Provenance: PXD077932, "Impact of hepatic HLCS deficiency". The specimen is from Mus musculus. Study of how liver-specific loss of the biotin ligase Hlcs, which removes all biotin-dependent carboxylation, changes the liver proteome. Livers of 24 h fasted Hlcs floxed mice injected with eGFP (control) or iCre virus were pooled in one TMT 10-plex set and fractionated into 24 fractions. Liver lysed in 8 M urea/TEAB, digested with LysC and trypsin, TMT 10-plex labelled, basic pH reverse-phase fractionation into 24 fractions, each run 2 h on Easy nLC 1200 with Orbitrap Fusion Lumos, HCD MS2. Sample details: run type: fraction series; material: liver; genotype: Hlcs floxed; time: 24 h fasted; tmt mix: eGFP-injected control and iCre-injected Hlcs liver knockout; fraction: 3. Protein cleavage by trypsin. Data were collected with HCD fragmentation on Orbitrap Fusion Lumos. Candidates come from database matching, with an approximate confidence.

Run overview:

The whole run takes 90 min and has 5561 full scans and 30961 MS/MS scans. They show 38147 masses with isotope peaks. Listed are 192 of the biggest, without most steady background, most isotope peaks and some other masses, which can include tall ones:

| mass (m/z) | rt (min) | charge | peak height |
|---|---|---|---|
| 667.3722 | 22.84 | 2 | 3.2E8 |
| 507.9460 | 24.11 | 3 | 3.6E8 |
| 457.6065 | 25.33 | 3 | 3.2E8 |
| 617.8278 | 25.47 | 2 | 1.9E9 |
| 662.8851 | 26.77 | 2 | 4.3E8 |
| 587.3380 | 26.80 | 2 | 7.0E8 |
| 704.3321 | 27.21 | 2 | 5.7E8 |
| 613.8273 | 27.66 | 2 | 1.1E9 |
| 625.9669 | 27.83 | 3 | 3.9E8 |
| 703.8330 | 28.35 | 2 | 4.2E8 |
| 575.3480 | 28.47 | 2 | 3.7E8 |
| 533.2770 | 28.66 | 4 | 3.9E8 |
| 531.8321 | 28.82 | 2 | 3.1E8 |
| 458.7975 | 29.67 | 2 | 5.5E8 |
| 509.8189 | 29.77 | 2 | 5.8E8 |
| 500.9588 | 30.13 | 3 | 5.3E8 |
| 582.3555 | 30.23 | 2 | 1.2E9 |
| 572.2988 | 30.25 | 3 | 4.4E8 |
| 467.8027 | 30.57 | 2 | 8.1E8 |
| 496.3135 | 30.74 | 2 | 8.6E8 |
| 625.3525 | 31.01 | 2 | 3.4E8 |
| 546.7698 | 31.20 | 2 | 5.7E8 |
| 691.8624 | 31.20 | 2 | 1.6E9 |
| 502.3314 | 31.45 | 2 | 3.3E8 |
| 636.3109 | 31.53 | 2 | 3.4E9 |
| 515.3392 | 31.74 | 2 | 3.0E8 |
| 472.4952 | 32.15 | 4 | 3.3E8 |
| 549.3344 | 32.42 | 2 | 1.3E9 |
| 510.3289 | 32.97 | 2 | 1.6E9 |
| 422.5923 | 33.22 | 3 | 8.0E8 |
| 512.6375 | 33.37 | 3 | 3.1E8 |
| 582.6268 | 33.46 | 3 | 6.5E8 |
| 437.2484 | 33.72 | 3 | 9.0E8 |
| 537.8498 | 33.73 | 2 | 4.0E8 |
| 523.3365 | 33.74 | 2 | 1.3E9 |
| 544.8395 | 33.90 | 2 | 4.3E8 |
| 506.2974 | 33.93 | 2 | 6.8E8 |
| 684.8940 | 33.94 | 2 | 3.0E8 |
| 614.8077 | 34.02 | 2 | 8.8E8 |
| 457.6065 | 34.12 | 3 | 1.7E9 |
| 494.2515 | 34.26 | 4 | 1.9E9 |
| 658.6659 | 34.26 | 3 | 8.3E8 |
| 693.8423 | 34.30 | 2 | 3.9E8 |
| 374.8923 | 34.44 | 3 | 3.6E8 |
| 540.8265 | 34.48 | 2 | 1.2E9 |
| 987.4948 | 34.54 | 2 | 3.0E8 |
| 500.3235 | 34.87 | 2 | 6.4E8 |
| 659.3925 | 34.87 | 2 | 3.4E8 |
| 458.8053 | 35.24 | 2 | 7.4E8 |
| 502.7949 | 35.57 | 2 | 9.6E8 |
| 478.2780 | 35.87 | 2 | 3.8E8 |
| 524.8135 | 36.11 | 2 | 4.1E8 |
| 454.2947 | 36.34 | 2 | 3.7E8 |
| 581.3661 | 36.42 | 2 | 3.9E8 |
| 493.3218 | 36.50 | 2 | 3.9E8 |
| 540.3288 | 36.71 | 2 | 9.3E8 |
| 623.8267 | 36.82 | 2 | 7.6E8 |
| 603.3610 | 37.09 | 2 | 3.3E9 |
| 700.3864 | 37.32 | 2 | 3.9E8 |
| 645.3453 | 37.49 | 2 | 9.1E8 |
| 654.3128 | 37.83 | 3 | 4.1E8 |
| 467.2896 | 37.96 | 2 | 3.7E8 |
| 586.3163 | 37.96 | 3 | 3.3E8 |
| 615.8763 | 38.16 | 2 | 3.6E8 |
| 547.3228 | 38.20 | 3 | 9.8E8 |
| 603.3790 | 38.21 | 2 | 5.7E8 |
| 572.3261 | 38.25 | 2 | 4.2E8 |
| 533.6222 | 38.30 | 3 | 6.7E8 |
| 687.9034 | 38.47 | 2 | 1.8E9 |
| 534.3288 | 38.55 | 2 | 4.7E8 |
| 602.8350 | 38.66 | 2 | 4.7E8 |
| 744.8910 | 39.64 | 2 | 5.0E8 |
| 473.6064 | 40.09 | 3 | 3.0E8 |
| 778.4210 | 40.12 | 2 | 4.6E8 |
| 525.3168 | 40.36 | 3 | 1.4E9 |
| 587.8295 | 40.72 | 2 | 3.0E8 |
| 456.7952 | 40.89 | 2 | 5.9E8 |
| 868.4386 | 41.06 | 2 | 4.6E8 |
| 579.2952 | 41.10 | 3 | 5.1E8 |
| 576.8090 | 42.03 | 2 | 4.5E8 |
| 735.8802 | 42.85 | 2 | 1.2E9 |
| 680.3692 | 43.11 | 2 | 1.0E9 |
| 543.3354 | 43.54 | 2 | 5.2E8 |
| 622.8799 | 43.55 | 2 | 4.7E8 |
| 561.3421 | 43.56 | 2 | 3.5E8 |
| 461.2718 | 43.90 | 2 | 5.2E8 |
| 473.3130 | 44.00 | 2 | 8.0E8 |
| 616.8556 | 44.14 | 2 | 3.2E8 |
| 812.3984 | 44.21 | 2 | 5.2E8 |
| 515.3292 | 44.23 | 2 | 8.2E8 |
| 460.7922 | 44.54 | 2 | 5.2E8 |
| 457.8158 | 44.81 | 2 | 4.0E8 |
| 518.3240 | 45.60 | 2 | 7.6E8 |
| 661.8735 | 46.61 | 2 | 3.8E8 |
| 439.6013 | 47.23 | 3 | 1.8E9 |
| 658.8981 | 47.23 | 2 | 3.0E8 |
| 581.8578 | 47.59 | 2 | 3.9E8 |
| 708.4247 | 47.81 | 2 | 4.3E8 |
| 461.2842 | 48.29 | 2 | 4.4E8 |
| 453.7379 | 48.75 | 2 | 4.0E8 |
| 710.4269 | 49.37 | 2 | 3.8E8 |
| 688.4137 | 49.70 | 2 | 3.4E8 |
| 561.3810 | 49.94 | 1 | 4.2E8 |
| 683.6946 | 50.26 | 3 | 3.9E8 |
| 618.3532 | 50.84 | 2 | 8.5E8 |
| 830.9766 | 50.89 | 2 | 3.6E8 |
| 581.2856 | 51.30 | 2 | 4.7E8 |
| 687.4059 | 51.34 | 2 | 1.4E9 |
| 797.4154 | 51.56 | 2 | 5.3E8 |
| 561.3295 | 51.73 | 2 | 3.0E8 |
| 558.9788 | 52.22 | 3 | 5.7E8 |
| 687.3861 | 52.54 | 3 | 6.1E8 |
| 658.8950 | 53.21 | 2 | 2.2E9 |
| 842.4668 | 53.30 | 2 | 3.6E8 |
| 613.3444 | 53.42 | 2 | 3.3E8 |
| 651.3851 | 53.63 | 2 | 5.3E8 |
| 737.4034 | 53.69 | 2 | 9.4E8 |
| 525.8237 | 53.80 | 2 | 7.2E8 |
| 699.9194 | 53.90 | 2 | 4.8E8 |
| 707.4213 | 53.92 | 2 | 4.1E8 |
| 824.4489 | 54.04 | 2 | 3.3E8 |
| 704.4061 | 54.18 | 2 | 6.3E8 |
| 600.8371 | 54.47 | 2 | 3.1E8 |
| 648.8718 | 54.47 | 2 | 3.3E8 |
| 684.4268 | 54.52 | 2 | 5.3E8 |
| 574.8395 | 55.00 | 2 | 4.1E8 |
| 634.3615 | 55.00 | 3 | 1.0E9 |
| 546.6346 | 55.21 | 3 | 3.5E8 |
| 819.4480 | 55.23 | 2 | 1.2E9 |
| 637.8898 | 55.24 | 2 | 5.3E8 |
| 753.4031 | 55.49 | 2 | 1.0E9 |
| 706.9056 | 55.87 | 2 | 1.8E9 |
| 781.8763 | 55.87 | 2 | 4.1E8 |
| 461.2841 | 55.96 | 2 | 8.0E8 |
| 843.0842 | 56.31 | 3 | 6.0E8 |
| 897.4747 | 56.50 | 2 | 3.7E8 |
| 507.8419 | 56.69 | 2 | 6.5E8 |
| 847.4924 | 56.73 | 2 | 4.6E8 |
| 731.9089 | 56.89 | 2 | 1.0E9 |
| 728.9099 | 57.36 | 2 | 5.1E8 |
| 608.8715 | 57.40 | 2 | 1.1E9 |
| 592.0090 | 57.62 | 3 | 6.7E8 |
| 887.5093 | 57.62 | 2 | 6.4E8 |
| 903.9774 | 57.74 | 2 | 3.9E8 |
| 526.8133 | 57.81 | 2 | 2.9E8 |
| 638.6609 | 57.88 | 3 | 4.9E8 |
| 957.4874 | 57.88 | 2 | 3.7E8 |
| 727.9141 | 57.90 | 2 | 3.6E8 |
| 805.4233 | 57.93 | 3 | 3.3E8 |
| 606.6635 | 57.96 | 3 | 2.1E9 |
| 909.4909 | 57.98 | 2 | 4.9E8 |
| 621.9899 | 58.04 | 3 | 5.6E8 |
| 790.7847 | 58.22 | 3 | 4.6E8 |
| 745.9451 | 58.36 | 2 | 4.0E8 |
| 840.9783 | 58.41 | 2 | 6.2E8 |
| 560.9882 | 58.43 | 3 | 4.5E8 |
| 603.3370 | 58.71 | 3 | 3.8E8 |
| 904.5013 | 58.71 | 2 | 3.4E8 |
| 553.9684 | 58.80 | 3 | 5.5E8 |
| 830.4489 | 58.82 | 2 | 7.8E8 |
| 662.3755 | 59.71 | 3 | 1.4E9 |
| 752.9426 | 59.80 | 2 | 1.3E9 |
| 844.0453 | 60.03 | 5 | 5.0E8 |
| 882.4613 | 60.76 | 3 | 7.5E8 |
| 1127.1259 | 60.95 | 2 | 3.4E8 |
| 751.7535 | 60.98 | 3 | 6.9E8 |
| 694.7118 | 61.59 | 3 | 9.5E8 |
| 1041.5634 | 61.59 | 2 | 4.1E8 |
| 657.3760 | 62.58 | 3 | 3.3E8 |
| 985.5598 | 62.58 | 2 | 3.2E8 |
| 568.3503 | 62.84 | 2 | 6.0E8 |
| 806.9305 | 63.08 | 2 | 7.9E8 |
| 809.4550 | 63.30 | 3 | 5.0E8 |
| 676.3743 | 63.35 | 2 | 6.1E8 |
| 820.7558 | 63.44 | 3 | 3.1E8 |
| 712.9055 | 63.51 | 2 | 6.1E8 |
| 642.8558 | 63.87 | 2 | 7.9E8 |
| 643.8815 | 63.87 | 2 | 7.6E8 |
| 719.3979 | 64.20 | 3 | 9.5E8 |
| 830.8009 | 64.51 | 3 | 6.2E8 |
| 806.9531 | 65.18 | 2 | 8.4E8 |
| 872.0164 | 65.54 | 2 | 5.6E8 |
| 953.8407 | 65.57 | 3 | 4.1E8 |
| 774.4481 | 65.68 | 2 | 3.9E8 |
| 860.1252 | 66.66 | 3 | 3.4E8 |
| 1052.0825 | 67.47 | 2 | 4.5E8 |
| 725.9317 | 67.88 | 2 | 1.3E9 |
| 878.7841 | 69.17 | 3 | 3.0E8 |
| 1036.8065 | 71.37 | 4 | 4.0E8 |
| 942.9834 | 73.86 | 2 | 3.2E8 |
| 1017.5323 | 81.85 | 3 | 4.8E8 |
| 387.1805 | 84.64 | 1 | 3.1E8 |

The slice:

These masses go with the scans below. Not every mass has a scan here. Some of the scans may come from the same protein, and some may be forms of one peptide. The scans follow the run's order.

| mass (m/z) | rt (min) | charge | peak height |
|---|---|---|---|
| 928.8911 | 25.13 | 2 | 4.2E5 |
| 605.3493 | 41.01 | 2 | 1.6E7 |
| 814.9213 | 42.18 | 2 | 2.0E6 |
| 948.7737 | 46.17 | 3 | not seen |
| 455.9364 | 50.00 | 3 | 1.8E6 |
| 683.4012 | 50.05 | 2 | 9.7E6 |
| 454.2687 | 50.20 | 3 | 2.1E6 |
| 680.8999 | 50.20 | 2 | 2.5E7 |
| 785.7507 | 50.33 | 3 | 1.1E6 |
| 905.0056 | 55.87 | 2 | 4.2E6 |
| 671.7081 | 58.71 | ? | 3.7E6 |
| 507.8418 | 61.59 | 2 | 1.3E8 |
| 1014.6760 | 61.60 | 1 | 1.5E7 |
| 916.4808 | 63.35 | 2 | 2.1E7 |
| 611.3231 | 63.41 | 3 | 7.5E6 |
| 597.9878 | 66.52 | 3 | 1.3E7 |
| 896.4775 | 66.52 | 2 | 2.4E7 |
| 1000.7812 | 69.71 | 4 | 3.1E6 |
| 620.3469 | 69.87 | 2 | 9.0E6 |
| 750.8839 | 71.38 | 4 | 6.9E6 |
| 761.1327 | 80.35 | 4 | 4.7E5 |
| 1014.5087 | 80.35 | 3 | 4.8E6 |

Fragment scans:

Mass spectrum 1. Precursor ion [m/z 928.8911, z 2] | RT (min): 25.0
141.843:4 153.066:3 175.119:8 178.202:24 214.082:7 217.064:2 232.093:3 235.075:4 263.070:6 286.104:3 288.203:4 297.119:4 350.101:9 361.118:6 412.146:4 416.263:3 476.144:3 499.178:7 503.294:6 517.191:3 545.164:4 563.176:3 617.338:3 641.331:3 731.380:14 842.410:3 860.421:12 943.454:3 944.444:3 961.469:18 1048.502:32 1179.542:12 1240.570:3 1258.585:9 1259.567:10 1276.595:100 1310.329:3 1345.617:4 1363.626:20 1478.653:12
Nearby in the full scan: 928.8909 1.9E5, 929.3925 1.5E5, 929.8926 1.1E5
Matched peaks: 175.119 y1 | 288.203 y2 | 416.263 y3 | 503.294 y4 | 617.338 y5 | 731.380 y6 | 860.421 y7 | 961.469 y8 | 1048.502 y9 | 1179.542 y10 | 1276.595 y11 | 1363.626 y12 | 1478.653 y13 | 232.093 b3 | 842.410 y7-H2O | 943.454 y8-H2O | 944.444 y8-NH3 | 1258.585 y11-H2O | 1259.567 y11-NH3 | 1345.617 y12-H2O | 214.082 b3-H2O | 361.118 b4-H2O | 476.144 b5-H2O | 517.191 b6-CH4SO | 563.176 b6-H2O | 217.064 int SM(ox)-H2O | 235.075 int SM(ox) | 263.070 int M(ox)D | 350.101 int SM(ox)D
Peptide call: SGSM(ox)DSPMSTENNSQLR [0.99]
Protein: von Willebrand factor A domain-containing protein 5A (Vwa5a, Q99KC8)

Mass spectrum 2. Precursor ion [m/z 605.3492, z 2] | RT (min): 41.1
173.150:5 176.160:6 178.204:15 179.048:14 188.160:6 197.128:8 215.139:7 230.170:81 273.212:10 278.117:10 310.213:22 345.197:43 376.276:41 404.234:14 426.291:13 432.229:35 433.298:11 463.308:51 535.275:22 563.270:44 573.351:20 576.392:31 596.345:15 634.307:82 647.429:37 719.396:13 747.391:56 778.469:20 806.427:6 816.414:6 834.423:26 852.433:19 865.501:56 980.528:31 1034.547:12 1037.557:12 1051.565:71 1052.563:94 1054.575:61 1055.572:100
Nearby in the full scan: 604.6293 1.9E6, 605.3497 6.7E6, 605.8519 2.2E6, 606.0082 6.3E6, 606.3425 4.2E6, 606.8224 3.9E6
Matched peaks: 376.276 y1 | 463.308 y2 | 576.392 y3 | 647.429 y4 | 778.469 y5 | 865.501 y6 | 345.197 b1 | 432.229 b2 | 563.270 b3 | 634.307 b4 | 747.391 b5 | 834.423 b6 | 816.414 b6-H2O | 404.234 a2 | 535.275 a3 | 719.396 a5 | 806.427 a6 | 596.345 prec-H2O^2+ | 230.170 cleaved tag
Peptide call: (tmt)-DSMALSK(tmt) [0.99]
Protein: L-serine dehydratase/L-threonine deaminase (Sds, Q8VBT2)

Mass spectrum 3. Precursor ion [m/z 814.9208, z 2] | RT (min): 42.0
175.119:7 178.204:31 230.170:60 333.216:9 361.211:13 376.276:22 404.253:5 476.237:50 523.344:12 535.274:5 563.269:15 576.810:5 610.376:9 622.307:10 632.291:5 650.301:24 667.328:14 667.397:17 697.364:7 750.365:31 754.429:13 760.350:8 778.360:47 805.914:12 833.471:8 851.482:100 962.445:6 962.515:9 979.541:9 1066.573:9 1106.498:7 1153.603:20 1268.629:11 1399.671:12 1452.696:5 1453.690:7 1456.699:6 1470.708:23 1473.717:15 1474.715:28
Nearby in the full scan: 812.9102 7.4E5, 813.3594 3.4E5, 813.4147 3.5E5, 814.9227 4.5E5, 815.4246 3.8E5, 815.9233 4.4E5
Matched peaks: 376.276 y1 | 523.344 y2 | 610.376 y3 | 667.397 y4 | 754.429 y5 | 851.482 y6 | 979.541 y7 | 1066.573 y8 | 1153.603 y9 | 1268.629 y10 | 361.211 b1 | 476.237 b2 | 563.269 b3 | 650.301 b4 | 778.360 b5 | 962.445 b7 | 1106.498 b9 | 833.471 y6-H2O | 962.515 y7-NH3 | 632.291 b4-H2O | 760.350 b5-H2O | 333.216 a1 | 535.274 a3 | 622.307 a4 | 750.365 a5 | 805.914 prec-H2O^2+ | 230.170 cleaved tag
Peptide call: (tmt)-MDSSQPSGSFK(tmt) [0.99]
Protein: L-serine dehydratase/L-threonine deaminase (Sds, Q8VBT2)

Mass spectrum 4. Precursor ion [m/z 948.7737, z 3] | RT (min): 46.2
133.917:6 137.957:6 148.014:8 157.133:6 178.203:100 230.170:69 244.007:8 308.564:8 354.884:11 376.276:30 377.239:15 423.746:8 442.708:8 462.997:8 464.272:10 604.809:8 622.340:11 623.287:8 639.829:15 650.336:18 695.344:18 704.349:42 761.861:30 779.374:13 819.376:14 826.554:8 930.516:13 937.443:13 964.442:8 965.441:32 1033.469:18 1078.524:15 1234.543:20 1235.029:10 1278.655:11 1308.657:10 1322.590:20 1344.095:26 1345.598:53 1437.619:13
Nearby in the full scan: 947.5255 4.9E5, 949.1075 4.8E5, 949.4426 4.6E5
Matched peaks: 376.276 y1 | 1278.655 y9 | 639.829 y9^2+ | 704.349 y10^2+ | 761.861 y11^2+ | 819.376 y12^2+ | 1033.469 y16^2+ | 1234.543 y20^2+ | 377.239 b1 | 464.272 b2 | 650.336 b4 | 779.374 b5 | 965.441 b7 | 1078.524 b8 | 1322.590 b10 | 1437.619 b11 | 1235.029 b20^2+ | 695.344 y10-H2O^2+ | 622.340 a4 | 937.443 a7 | 230.170 cleaved tag
Peptide call: (tmt)-FSGEEGEIEDDESGTENREEK(tmt) [0.99]
Protein: Thyroid hormone receptor-associated protein 3 (Thrap3, Q569Z6)

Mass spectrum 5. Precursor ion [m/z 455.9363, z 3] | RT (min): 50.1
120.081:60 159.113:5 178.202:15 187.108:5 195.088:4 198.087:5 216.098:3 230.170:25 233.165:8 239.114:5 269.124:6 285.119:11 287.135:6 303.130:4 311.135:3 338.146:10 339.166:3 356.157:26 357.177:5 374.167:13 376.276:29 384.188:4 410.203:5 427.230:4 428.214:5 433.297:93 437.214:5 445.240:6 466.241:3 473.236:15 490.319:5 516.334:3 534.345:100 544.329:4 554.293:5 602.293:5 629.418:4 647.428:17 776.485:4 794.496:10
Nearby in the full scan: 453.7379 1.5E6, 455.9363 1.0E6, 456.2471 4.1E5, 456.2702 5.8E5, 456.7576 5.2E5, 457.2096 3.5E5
Matched peaks: 376.276 y1 | 433.297 y2 | 534.345 y3 | 647.428 y4 | 794.496 y5 | 187.108 b2 | 473.236 b6 | 516.334 y3-H2O | 629.418 y4-H2O | 776.485 y5-H2O | 384.188 b5-H2O | 554.293 b7-H2O | 159.113 a2 | 445.240 a6 | 198.087 int GGT-H2O | 216.098 int GGT | 287.135 int GGTA | 303.130 int SGGT | 120.081 imm F | 230.170 cleaved tag
Peptide call: VSGGTAVFITGK(tmt) [0.99]
Protein: von Willebrand factor A domain-containing protein 5A (Vwa5a, Q99KC8)

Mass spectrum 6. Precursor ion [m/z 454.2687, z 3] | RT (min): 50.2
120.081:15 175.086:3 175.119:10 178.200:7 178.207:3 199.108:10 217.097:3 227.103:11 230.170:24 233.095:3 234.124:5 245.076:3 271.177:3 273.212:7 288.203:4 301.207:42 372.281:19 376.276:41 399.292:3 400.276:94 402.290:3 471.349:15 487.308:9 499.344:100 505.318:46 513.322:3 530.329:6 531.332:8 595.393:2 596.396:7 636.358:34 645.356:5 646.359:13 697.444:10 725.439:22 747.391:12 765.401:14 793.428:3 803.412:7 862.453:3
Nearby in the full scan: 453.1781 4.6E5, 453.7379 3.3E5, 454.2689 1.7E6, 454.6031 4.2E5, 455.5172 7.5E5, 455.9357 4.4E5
Matched peaks: 376.276 y1 | 505.318 y2 | 636.358 y3 | 765.401 y4 | 862.453 y5 | 301.207 b1 | 400.276 b2 | 499.344 b3 | 596.396 b4 | 725.439 b5 | 487.308 y2-H2O | 747.391 y4-H2O | 273.212 a1 | 372.281 a2 | 471.349 a3 | 697.444 a5 | 199.108 int PE-CO | 227.103 int PE | 230.170 cleaved tag
Peptide call: (tmt)-AVVPEMEK(tmt) [0.99]
Protein: Dehydrogenase/reductase SDR family member 4 (Dhrs4, Q99LB2)

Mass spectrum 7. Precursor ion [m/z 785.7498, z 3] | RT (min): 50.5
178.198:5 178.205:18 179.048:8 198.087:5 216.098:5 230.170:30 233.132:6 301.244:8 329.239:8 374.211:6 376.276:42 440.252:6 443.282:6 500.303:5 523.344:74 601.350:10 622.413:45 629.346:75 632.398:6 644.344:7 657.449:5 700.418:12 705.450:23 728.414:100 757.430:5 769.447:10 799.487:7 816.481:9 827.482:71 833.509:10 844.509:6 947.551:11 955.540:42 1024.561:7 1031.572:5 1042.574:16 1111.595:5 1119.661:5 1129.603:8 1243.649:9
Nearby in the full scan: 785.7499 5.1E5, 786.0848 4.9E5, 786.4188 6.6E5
Matched peaks: 376.276 y1 | 523.344 y2 | 622.413 y3 | 769.447 y4 | 329.239 b1 | 443.282 b2 | 500.303 b3 | 629.346 b4 | 728.414 b5 | 827.482 b6 | 955.540 b7 | 1042.574 b8 | 1129.603 b9 | 1243.649 b10 | 705.450 y4-CH4SO | 833.509 y5-CH4SO | 947.551 y6-CH4SO | 1024.561 b8-H2O | 1111.595 b9-H2O | 301.244 a1 | 601.350 a4 | 700.418 a5 | 799.487 a6 | 198.087 int QS-H2O | 216.098 int QS | 230.170 cleaved tag
Peptide call: (tmt)-VNGEVVQSSNTNQM(ox)VFK(tmt) [0.99]
Protein: Oxaloacetate tautomerase Fahd2a, mitochondrial (Fahd2a, Q3TC72)

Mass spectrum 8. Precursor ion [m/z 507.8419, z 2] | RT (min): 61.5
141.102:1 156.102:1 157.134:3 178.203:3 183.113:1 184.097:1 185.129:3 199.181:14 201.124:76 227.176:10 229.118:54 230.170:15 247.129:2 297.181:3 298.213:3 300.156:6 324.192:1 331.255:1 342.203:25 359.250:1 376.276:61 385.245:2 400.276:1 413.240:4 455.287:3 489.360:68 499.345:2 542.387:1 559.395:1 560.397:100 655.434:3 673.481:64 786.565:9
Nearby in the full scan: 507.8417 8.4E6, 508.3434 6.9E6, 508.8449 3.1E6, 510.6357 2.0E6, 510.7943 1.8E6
Matched peaks: 376.276 y1 | 489.360 y2 | 560.397 y3 | 673.481 y4 | 786.565 y5 | 229.118 b2 | 342.203 b3 | 455.287 b4 | 359.250 y1-NH3 | 542.387 y3-H2O | 324.192 b3-H2O | 201.124 a2 | 157.134 int LA-CO | 185.129 int LA | 199.181 int II-CO | 227.176 int II | 298.213 int ILA | 230.170 cleaved tag
Peptide call: DIILALK(tmt) [0.98]
Protein: Enoyl-CoA delta isomerase 2 (Eci2, Q9WUR2)

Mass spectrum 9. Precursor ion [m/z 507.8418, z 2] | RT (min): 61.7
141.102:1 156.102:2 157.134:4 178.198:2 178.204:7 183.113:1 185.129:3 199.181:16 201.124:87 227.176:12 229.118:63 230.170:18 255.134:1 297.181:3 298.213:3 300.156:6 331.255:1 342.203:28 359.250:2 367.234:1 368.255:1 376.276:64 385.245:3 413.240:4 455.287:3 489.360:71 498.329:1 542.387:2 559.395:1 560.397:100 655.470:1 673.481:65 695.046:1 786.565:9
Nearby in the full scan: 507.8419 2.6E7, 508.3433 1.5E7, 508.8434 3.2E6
Same precursor as scan 8 and at about the same time. Shared peaks include scan 8's b2, b3, b4, y1, y2, y3, y4 and y5.
Matched peaks: 376.276 y1 | 489.360 y2 | 560.397 y3 | 673.481 y4 | 786.565 y5 | 229.118 b2 | 342.203 b3 | 455.287 b4 | 359.250 y1-NH3 | 542.387 y3-H2O | 655.470 y4-H2O | 201.124 a2 | 157.134 int LA-CO | 185.129 int LA | 199.181 int II-CO | 227.176 int II | 298.213 int ILA | 230.170 cleaved tag
Peptide call: DIILALK(tmt) [0.98]
Protein: Enoyl-CoA delta isomerase 2 (Eci2, Q9WUR2)

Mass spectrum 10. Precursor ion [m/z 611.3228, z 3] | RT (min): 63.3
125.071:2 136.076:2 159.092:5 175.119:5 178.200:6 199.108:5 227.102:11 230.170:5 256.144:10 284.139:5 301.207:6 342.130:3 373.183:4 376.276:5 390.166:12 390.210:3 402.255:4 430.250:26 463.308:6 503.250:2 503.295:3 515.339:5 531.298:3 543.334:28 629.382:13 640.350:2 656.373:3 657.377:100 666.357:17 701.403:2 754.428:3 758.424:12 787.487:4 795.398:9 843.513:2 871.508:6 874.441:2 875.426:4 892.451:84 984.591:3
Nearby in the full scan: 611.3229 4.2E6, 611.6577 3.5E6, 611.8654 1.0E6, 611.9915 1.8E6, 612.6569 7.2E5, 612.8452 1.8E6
Matched peaks: 175.119 y1 | 390.210 y3 | 503.295 y4 | 666.357 y5 | 795.398 y6 | 892.451 y7 | 301.207 b1 | 430.250 b2 | 543.334 b3 | 657.377 b4 | 754.428 b5 | 373.183 y3-NH3 | 874.441 y7-H2O | 875.426 y7-NH3 | 640.350 b4-NH3 | 402.255 a2 | 515.339 a3 | 629.382 a4 | 199.108 int PE-CO | 227.102 int PE | 256.144 int PW-CO | 284.139 int PW | 390.166 int PEY | 503.250 int PEYI | 136.076 imm Y | 159.092 imm W | 230.170 cleaved tag
Peptide call: (tmt)-AELNPWPEYINTR [0.99]
Protein: Threonine--tRNA ligase 1, cytoplasmic (Tars1, Q9D0R2)

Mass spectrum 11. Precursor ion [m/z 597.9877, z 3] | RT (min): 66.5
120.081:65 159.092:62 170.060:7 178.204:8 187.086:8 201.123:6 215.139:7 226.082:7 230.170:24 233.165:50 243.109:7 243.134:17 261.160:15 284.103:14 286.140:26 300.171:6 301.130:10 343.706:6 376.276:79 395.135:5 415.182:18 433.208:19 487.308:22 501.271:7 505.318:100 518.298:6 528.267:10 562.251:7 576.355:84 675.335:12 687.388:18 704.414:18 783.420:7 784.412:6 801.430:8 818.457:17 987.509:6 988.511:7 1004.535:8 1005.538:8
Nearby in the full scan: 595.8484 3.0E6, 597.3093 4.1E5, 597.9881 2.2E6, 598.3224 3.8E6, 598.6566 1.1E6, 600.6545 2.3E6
Matched peaks: 376.276 y1 | 505.318 y2 | 576.355 y3 | 704.414 y4 | 818.457 y5 | 1004.535 y6 | 261.160 b2 | 433.208 b4 | 675.335 b6 | 487.308 y2-H2O | 687.388 y4-NH3 | 343.706 y4-H2O^2+ | 801.430 y5-NH3 | 987.509 y6-NH3 | 300.171 b3-H2O | 233.165 a2 | 215.139 int IE-CO | 243.109 int NQ | 243.134 int IE | 286.140 int LGD | 301.130 int WN | 415.182 int GDIE | 120.081 imm F | 159.092 imm W | 230.170 cleaved tag | 988.511 y6-NH3 isotope | 1005.538 y6 isotope
Peptide call: FLGDIEIWNQAEK(tmt) [0.99]
Protein: Threonine--tRNA ligase 1, cytoplasmic (Tars1, Q9D0R2)

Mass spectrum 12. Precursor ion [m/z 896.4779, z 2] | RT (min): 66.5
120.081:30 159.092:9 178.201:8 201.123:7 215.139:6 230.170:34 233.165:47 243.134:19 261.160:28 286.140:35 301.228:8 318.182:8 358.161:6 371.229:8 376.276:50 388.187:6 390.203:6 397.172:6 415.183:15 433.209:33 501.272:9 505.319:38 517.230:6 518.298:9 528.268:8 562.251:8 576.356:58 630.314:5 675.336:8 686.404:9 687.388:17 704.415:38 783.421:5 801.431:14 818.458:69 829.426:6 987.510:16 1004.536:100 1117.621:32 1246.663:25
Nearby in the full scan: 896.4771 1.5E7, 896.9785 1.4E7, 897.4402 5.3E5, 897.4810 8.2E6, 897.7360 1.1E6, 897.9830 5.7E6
The same neutral mass as scan 11, in a different charge state and at about the same time. Shared peaks include that scan's b4, b6, y1, y2, y3, y4, y5 and y6.
Matched peaks: 376.276 y1 | 505.319 y2 | 576.356 y3 | 704.415 y4 | 818.458 y5 | 1004.536 y6 | 1117.621 y7 | 1246.663 y8 | 261.160 b2 | 318.182 b3 | 433.209 b4 | 675.336 b6 | 686.404 y4-H2O | 687.388 y4-NH3 | 801.431 y5-NH3 | 987.510 y6-NH3 | 233.165 a2 | 215.139 int IE-CO | 243.134 int IE | 286.140 int LGD | 358.161 int DIE | 415.183 int GDIE | 120.081 imm F | 159.092 imm W | 230.170 cleaved tag
Peptide call: FLGDIEIWNQAEK(tmt) [0.99]
Protein: Threonine--tRNA ligase 1, cytoplasmic (Tars1, Q9D0R2)

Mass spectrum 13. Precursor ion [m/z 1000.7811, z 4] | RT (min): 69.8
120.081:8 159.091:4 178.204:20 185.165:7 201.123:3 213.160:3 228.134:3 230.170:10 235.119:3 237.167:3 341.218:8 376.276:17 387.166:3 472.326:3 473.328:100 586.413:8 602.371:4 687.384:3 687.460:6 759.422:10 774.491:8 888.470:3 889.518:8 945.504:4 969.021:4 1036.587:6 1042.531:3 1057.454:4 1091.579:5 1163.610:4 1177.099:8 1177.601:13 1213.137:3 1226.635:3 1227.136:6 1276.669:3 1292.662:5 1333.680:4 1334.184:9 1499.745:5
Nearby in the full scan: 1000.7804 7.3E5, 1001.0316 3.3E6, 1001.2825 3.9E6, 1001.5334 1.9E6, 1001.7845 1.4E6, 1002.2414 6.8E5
Matched peaks: 376.276 y1 | 473.328 y2 | 237.167 y2^2+ | 586.413 y3 | 687.460 y4 | 774.491 y5 | 889.518 y6 | 1036.587 y7 | 213.160 b2 | 341.218 b3 | 687.384 b6 | 1163.610 b10 | 1292.662 b11 | 1177.099 b23^2+ | 1226.635 b24^2+ | 1333.680 b26^2+ | 185.165 a2 | 228.134 int VQ | 235.119 int PH | 120.081 imm F | 230.170 cleaved tag | 1177.601 b23^2+ isotope | 1227.136 b24^2+ isotope | 1334.184 b26^2+ isotope
Peptide call: LVQFQAPHLEEPHLGLESGVGGGVVDLNAFDSTLPK(tmt) [0.90]
Protein: Oxaloacetate tautomerase Fahd2a, mitochondrial (Fahd2a, Q3TC72)

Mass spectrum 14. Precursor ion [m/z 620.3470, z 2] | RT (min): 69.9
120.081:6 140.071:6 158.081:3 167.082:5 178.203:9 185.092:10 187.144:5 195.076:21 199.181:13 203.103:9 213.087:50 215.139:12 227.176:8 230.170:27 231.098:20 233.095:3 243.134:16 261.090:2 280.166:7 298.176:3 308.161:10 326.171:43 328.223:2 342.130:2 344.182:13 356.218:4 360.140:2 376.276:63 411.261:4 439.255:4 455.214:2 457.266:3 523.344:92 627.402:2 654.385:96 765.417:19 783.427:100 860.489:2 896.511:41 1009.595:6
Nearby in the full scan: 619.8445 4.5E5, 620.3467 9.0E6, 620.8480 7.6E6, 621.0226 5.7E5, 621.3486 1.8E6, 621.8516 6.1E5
Matched peaks: 376.276 y1 | 523.344 y2 | 654.385 y3 | 783.427 y4 | 896.511 y5 | 1009.595 y6 | 231.098 b2 | 344.182 b3 | 457.266 b4 | 765.417 y4-H2O | 213.087 b2-H2O | 326.171 b3-H2O | 439.255 b4-H2O | 203.103 a2 | 187.144 int TL-CO | 199.181 int LL-CO | 215.139 int TL | 227.176 int LL | 233.095 int EM-CO | 243.134 int LE | 261.090 int EM | 328.223 int TLL | 356.218 int LLE | 120.081 imm F | 230.170 cleaved tag
Peptide call: ETLLEMFK(tmt) [0.99]
Protein: Threonine--tRNA ligase 1, cytoplasmic (Tars1, Q9D0R2)

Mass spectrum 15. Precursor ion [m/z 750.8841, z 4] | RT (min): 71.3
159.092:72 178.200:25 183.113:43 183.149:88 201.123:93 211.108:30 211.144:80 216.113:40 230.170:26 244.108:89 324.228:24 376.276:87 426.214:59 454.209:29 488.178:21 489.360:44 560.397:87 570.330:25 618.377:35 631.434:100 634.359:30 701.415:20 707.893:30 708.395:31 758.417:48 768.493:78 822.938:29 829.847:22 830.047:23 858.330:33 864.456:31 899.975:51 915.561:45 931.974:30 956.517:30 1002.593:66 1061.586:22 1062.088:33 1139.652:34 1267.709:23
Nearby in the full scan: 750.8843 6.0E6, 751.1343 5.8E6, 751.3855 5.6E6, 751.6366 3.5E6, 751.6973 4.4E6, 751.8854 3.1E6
Matched peaks: 376.276 y1 | 489.360 y2 | 560.397 y3 | 631.434 y4 | 768.493 y5 | 915.561 y6 | 1002.593 y7 | 1139.652 y8 | 570.330 y8^2+ | 1267.709 y10 | 634.359 y10^2+ | 707.893 y11^2+ | 758.417 y12^2+ | 822.938 y13^2+ | 931.974 y15^2+ | 899.975 y15-CH4SO^2+ | 211.108 b2-H2O | 454.209 b4-H2O | 201.123 a2 | 183.149 int PI-CO | 211.144 int PI | 216.113 int GW-CO | 244.108 int GW | 324.228 int PII | 488.178 int GWED | 159.092 imm W | 230.170 cleaved tag | 708.395 y11^2+ isotope
Peptide call: EVGWEDVPIIAM(ox)ETFGAHSFHAAIK(tmt) [0.99]
Protein: L-serine dehydratase/L-threonine deaminase (Sds, Q8VBT2)

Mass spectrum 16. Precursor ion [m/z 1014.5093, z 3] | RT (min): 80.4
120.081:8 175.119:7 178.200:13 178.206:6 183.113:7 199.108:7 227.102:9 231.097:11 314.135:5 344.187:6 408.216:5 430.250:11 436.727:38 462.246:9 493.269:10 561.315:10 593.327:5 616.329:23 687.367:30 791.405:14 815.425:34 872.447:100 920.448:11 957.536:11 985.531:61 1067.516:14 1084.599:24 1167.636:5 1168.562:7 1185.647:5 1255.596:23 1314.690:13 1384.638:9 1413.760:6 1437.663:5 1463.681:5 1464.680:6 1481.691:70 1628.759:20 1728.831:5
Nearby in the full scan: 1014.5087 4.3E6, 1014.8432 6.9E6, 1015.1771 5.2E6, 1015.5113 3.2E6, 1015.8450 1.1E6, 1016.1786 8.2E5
Matched peaks: 175.119 y1 | 462.246 y3 | 561.315 y4 | 791.405 y6 | 920.448 y7 | 1067.516 y8 | 1168.562 y9 | 1255.596 y10 | 1384.638 y11 | 1481.691 y12 | 1628.759 y13 | 430.250 b2 | 616.329 b3 | 687.367 b4 | 815.425 b5 | 872.447 b6 | 985.531 b7 | 1084.599 b8 | 1185.647 b9 | 1314.690 b10 | 1413.760 b11 | 1463.681 y12-H2O | 1167.636 b9-H2O | 957.536 a7 | 199.108 int PE-CO | 227.102 int PE | 231.097 int TE | 314.135 int PES | 120.081 imm F | 1464.680 y12-H2O isotope
Peptide call: (tmt)-EAWAQGLVTEVFPESTFETEVWTR [0.99]
Protein: Enoyl-CoA delta isomerase 2 (Eci2, Q9WUR2) (or a close relative)

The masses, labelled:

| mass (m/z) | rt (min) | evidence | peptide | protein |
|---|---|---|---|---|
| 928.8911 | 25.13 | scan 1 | SGSM(ox)DSPMSTENNSQLR | Vwa5a |
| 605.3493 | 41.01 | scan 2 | (tmt)-DSMALSK(tmt) | Sds |
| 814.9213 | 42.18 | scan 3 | (tmt)-MDSSQPSGSFK(tmt) | Sds |
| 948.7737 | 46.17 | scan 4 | (tmt)-FSGEEGEIEDDESGTENREEK(tmt) | Thrap3 |
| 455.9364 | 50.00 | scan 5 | VSGGTAVFITGK(tmt) | Vwa5a |
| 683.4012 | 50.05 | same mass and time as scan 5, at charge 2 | VSGGTAVFITGK(tmt) | Vwa5a |
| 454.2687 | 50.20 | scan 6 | (tmt)-AVVPEMEK(tmt) | Dhrs4 |
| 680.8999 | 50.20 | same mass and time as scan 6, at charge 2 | (tmt)-AVVPEMEK(tmt) | Dhrs4 |
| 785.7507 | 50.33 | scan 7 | (tmt)-VNGEVVQSSNTNQM(ox)VFK(tmt) | Fahd2a |
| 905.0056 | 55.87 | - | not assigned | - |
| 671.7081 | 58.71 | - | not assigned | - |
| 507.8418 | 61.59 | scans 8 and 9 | DIILALK(tmt) | Eci2 |
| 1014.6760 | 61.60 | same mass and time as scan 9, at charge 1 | DIILALK(tmt) | Eci2 |
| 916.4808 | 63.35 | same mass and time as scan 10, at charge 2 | (tmt)-AELNPWPEYINTR | Tars1 |
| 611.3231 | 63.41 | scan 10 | (tmt)-AELNPWPEYINTR | Tars1 |
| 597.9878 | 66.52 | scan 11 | FLGDIEIWNQAEK(tmt) | Tars1 |
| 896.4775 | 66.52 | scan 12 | FLGDIEIWNQAEK(tmt) | Tars1 |
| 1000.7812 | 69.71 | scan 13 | LVQFQAPHLEEPHLGLESGVGGGVVDLNAFDSTLPK(tmt) | Fahd2a |
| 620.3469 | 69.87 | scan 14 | ETLLEMFK(tmt) | Tars1 |
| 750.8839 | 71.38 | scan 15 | EVGWEDVPIIAM(ox)ETFGAHSFHAAIK(tmt) | Sds |
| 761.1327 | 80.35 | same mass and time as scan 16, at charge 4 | (tmt)-EAWAQGLVTEVFPESTFETEVWTR | Eci2 (or a close relative) |
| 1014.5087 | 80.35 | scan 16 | (tmt)-EAWAQGLVTEVFPESTFETEVWTR | Eci2 (or a close relative) |

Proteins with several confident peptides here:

- Scans 1 and 5: 2 peptides of von Willebrand factor A domain-containing protein 5A (Vwa5a, Q99KC8). These scans cover residues 289-305 and 436-447 of its 793 residues.
- Scans 2, 3 and 15: 3 peptides of L-serine dehydratase/L-threonine deaminase (Sds, Q8VBT2). These scans cover residues 15-21, 31-41 and 182-206 of its 327 residues.
- Scans 7 and 13: 2 peptides of Oxaloacetate tautomerase Fahd2a, mitochondrial (Fahd2a, Q3TC72). These scans cover residues 29-64 and 238-254 of its 313 residues.
- Scans 8, 9 and 16: 2 peptides of Enoyl-CoA delta isomerase 2 (Eci2, Q9WUR2). These scans cover residues 169-175 and 307-330 of its 391 residues. 1 of the peptides could also come from a close relative.
- Scans 10, 11, 12 and 14: 3 peptides of Threonine--tRNA ligase 1, cytoplasmic (Tars1, Q9D0R2). These scans cover residues 44-56, 223-230 and 504-516 of its 722 residues.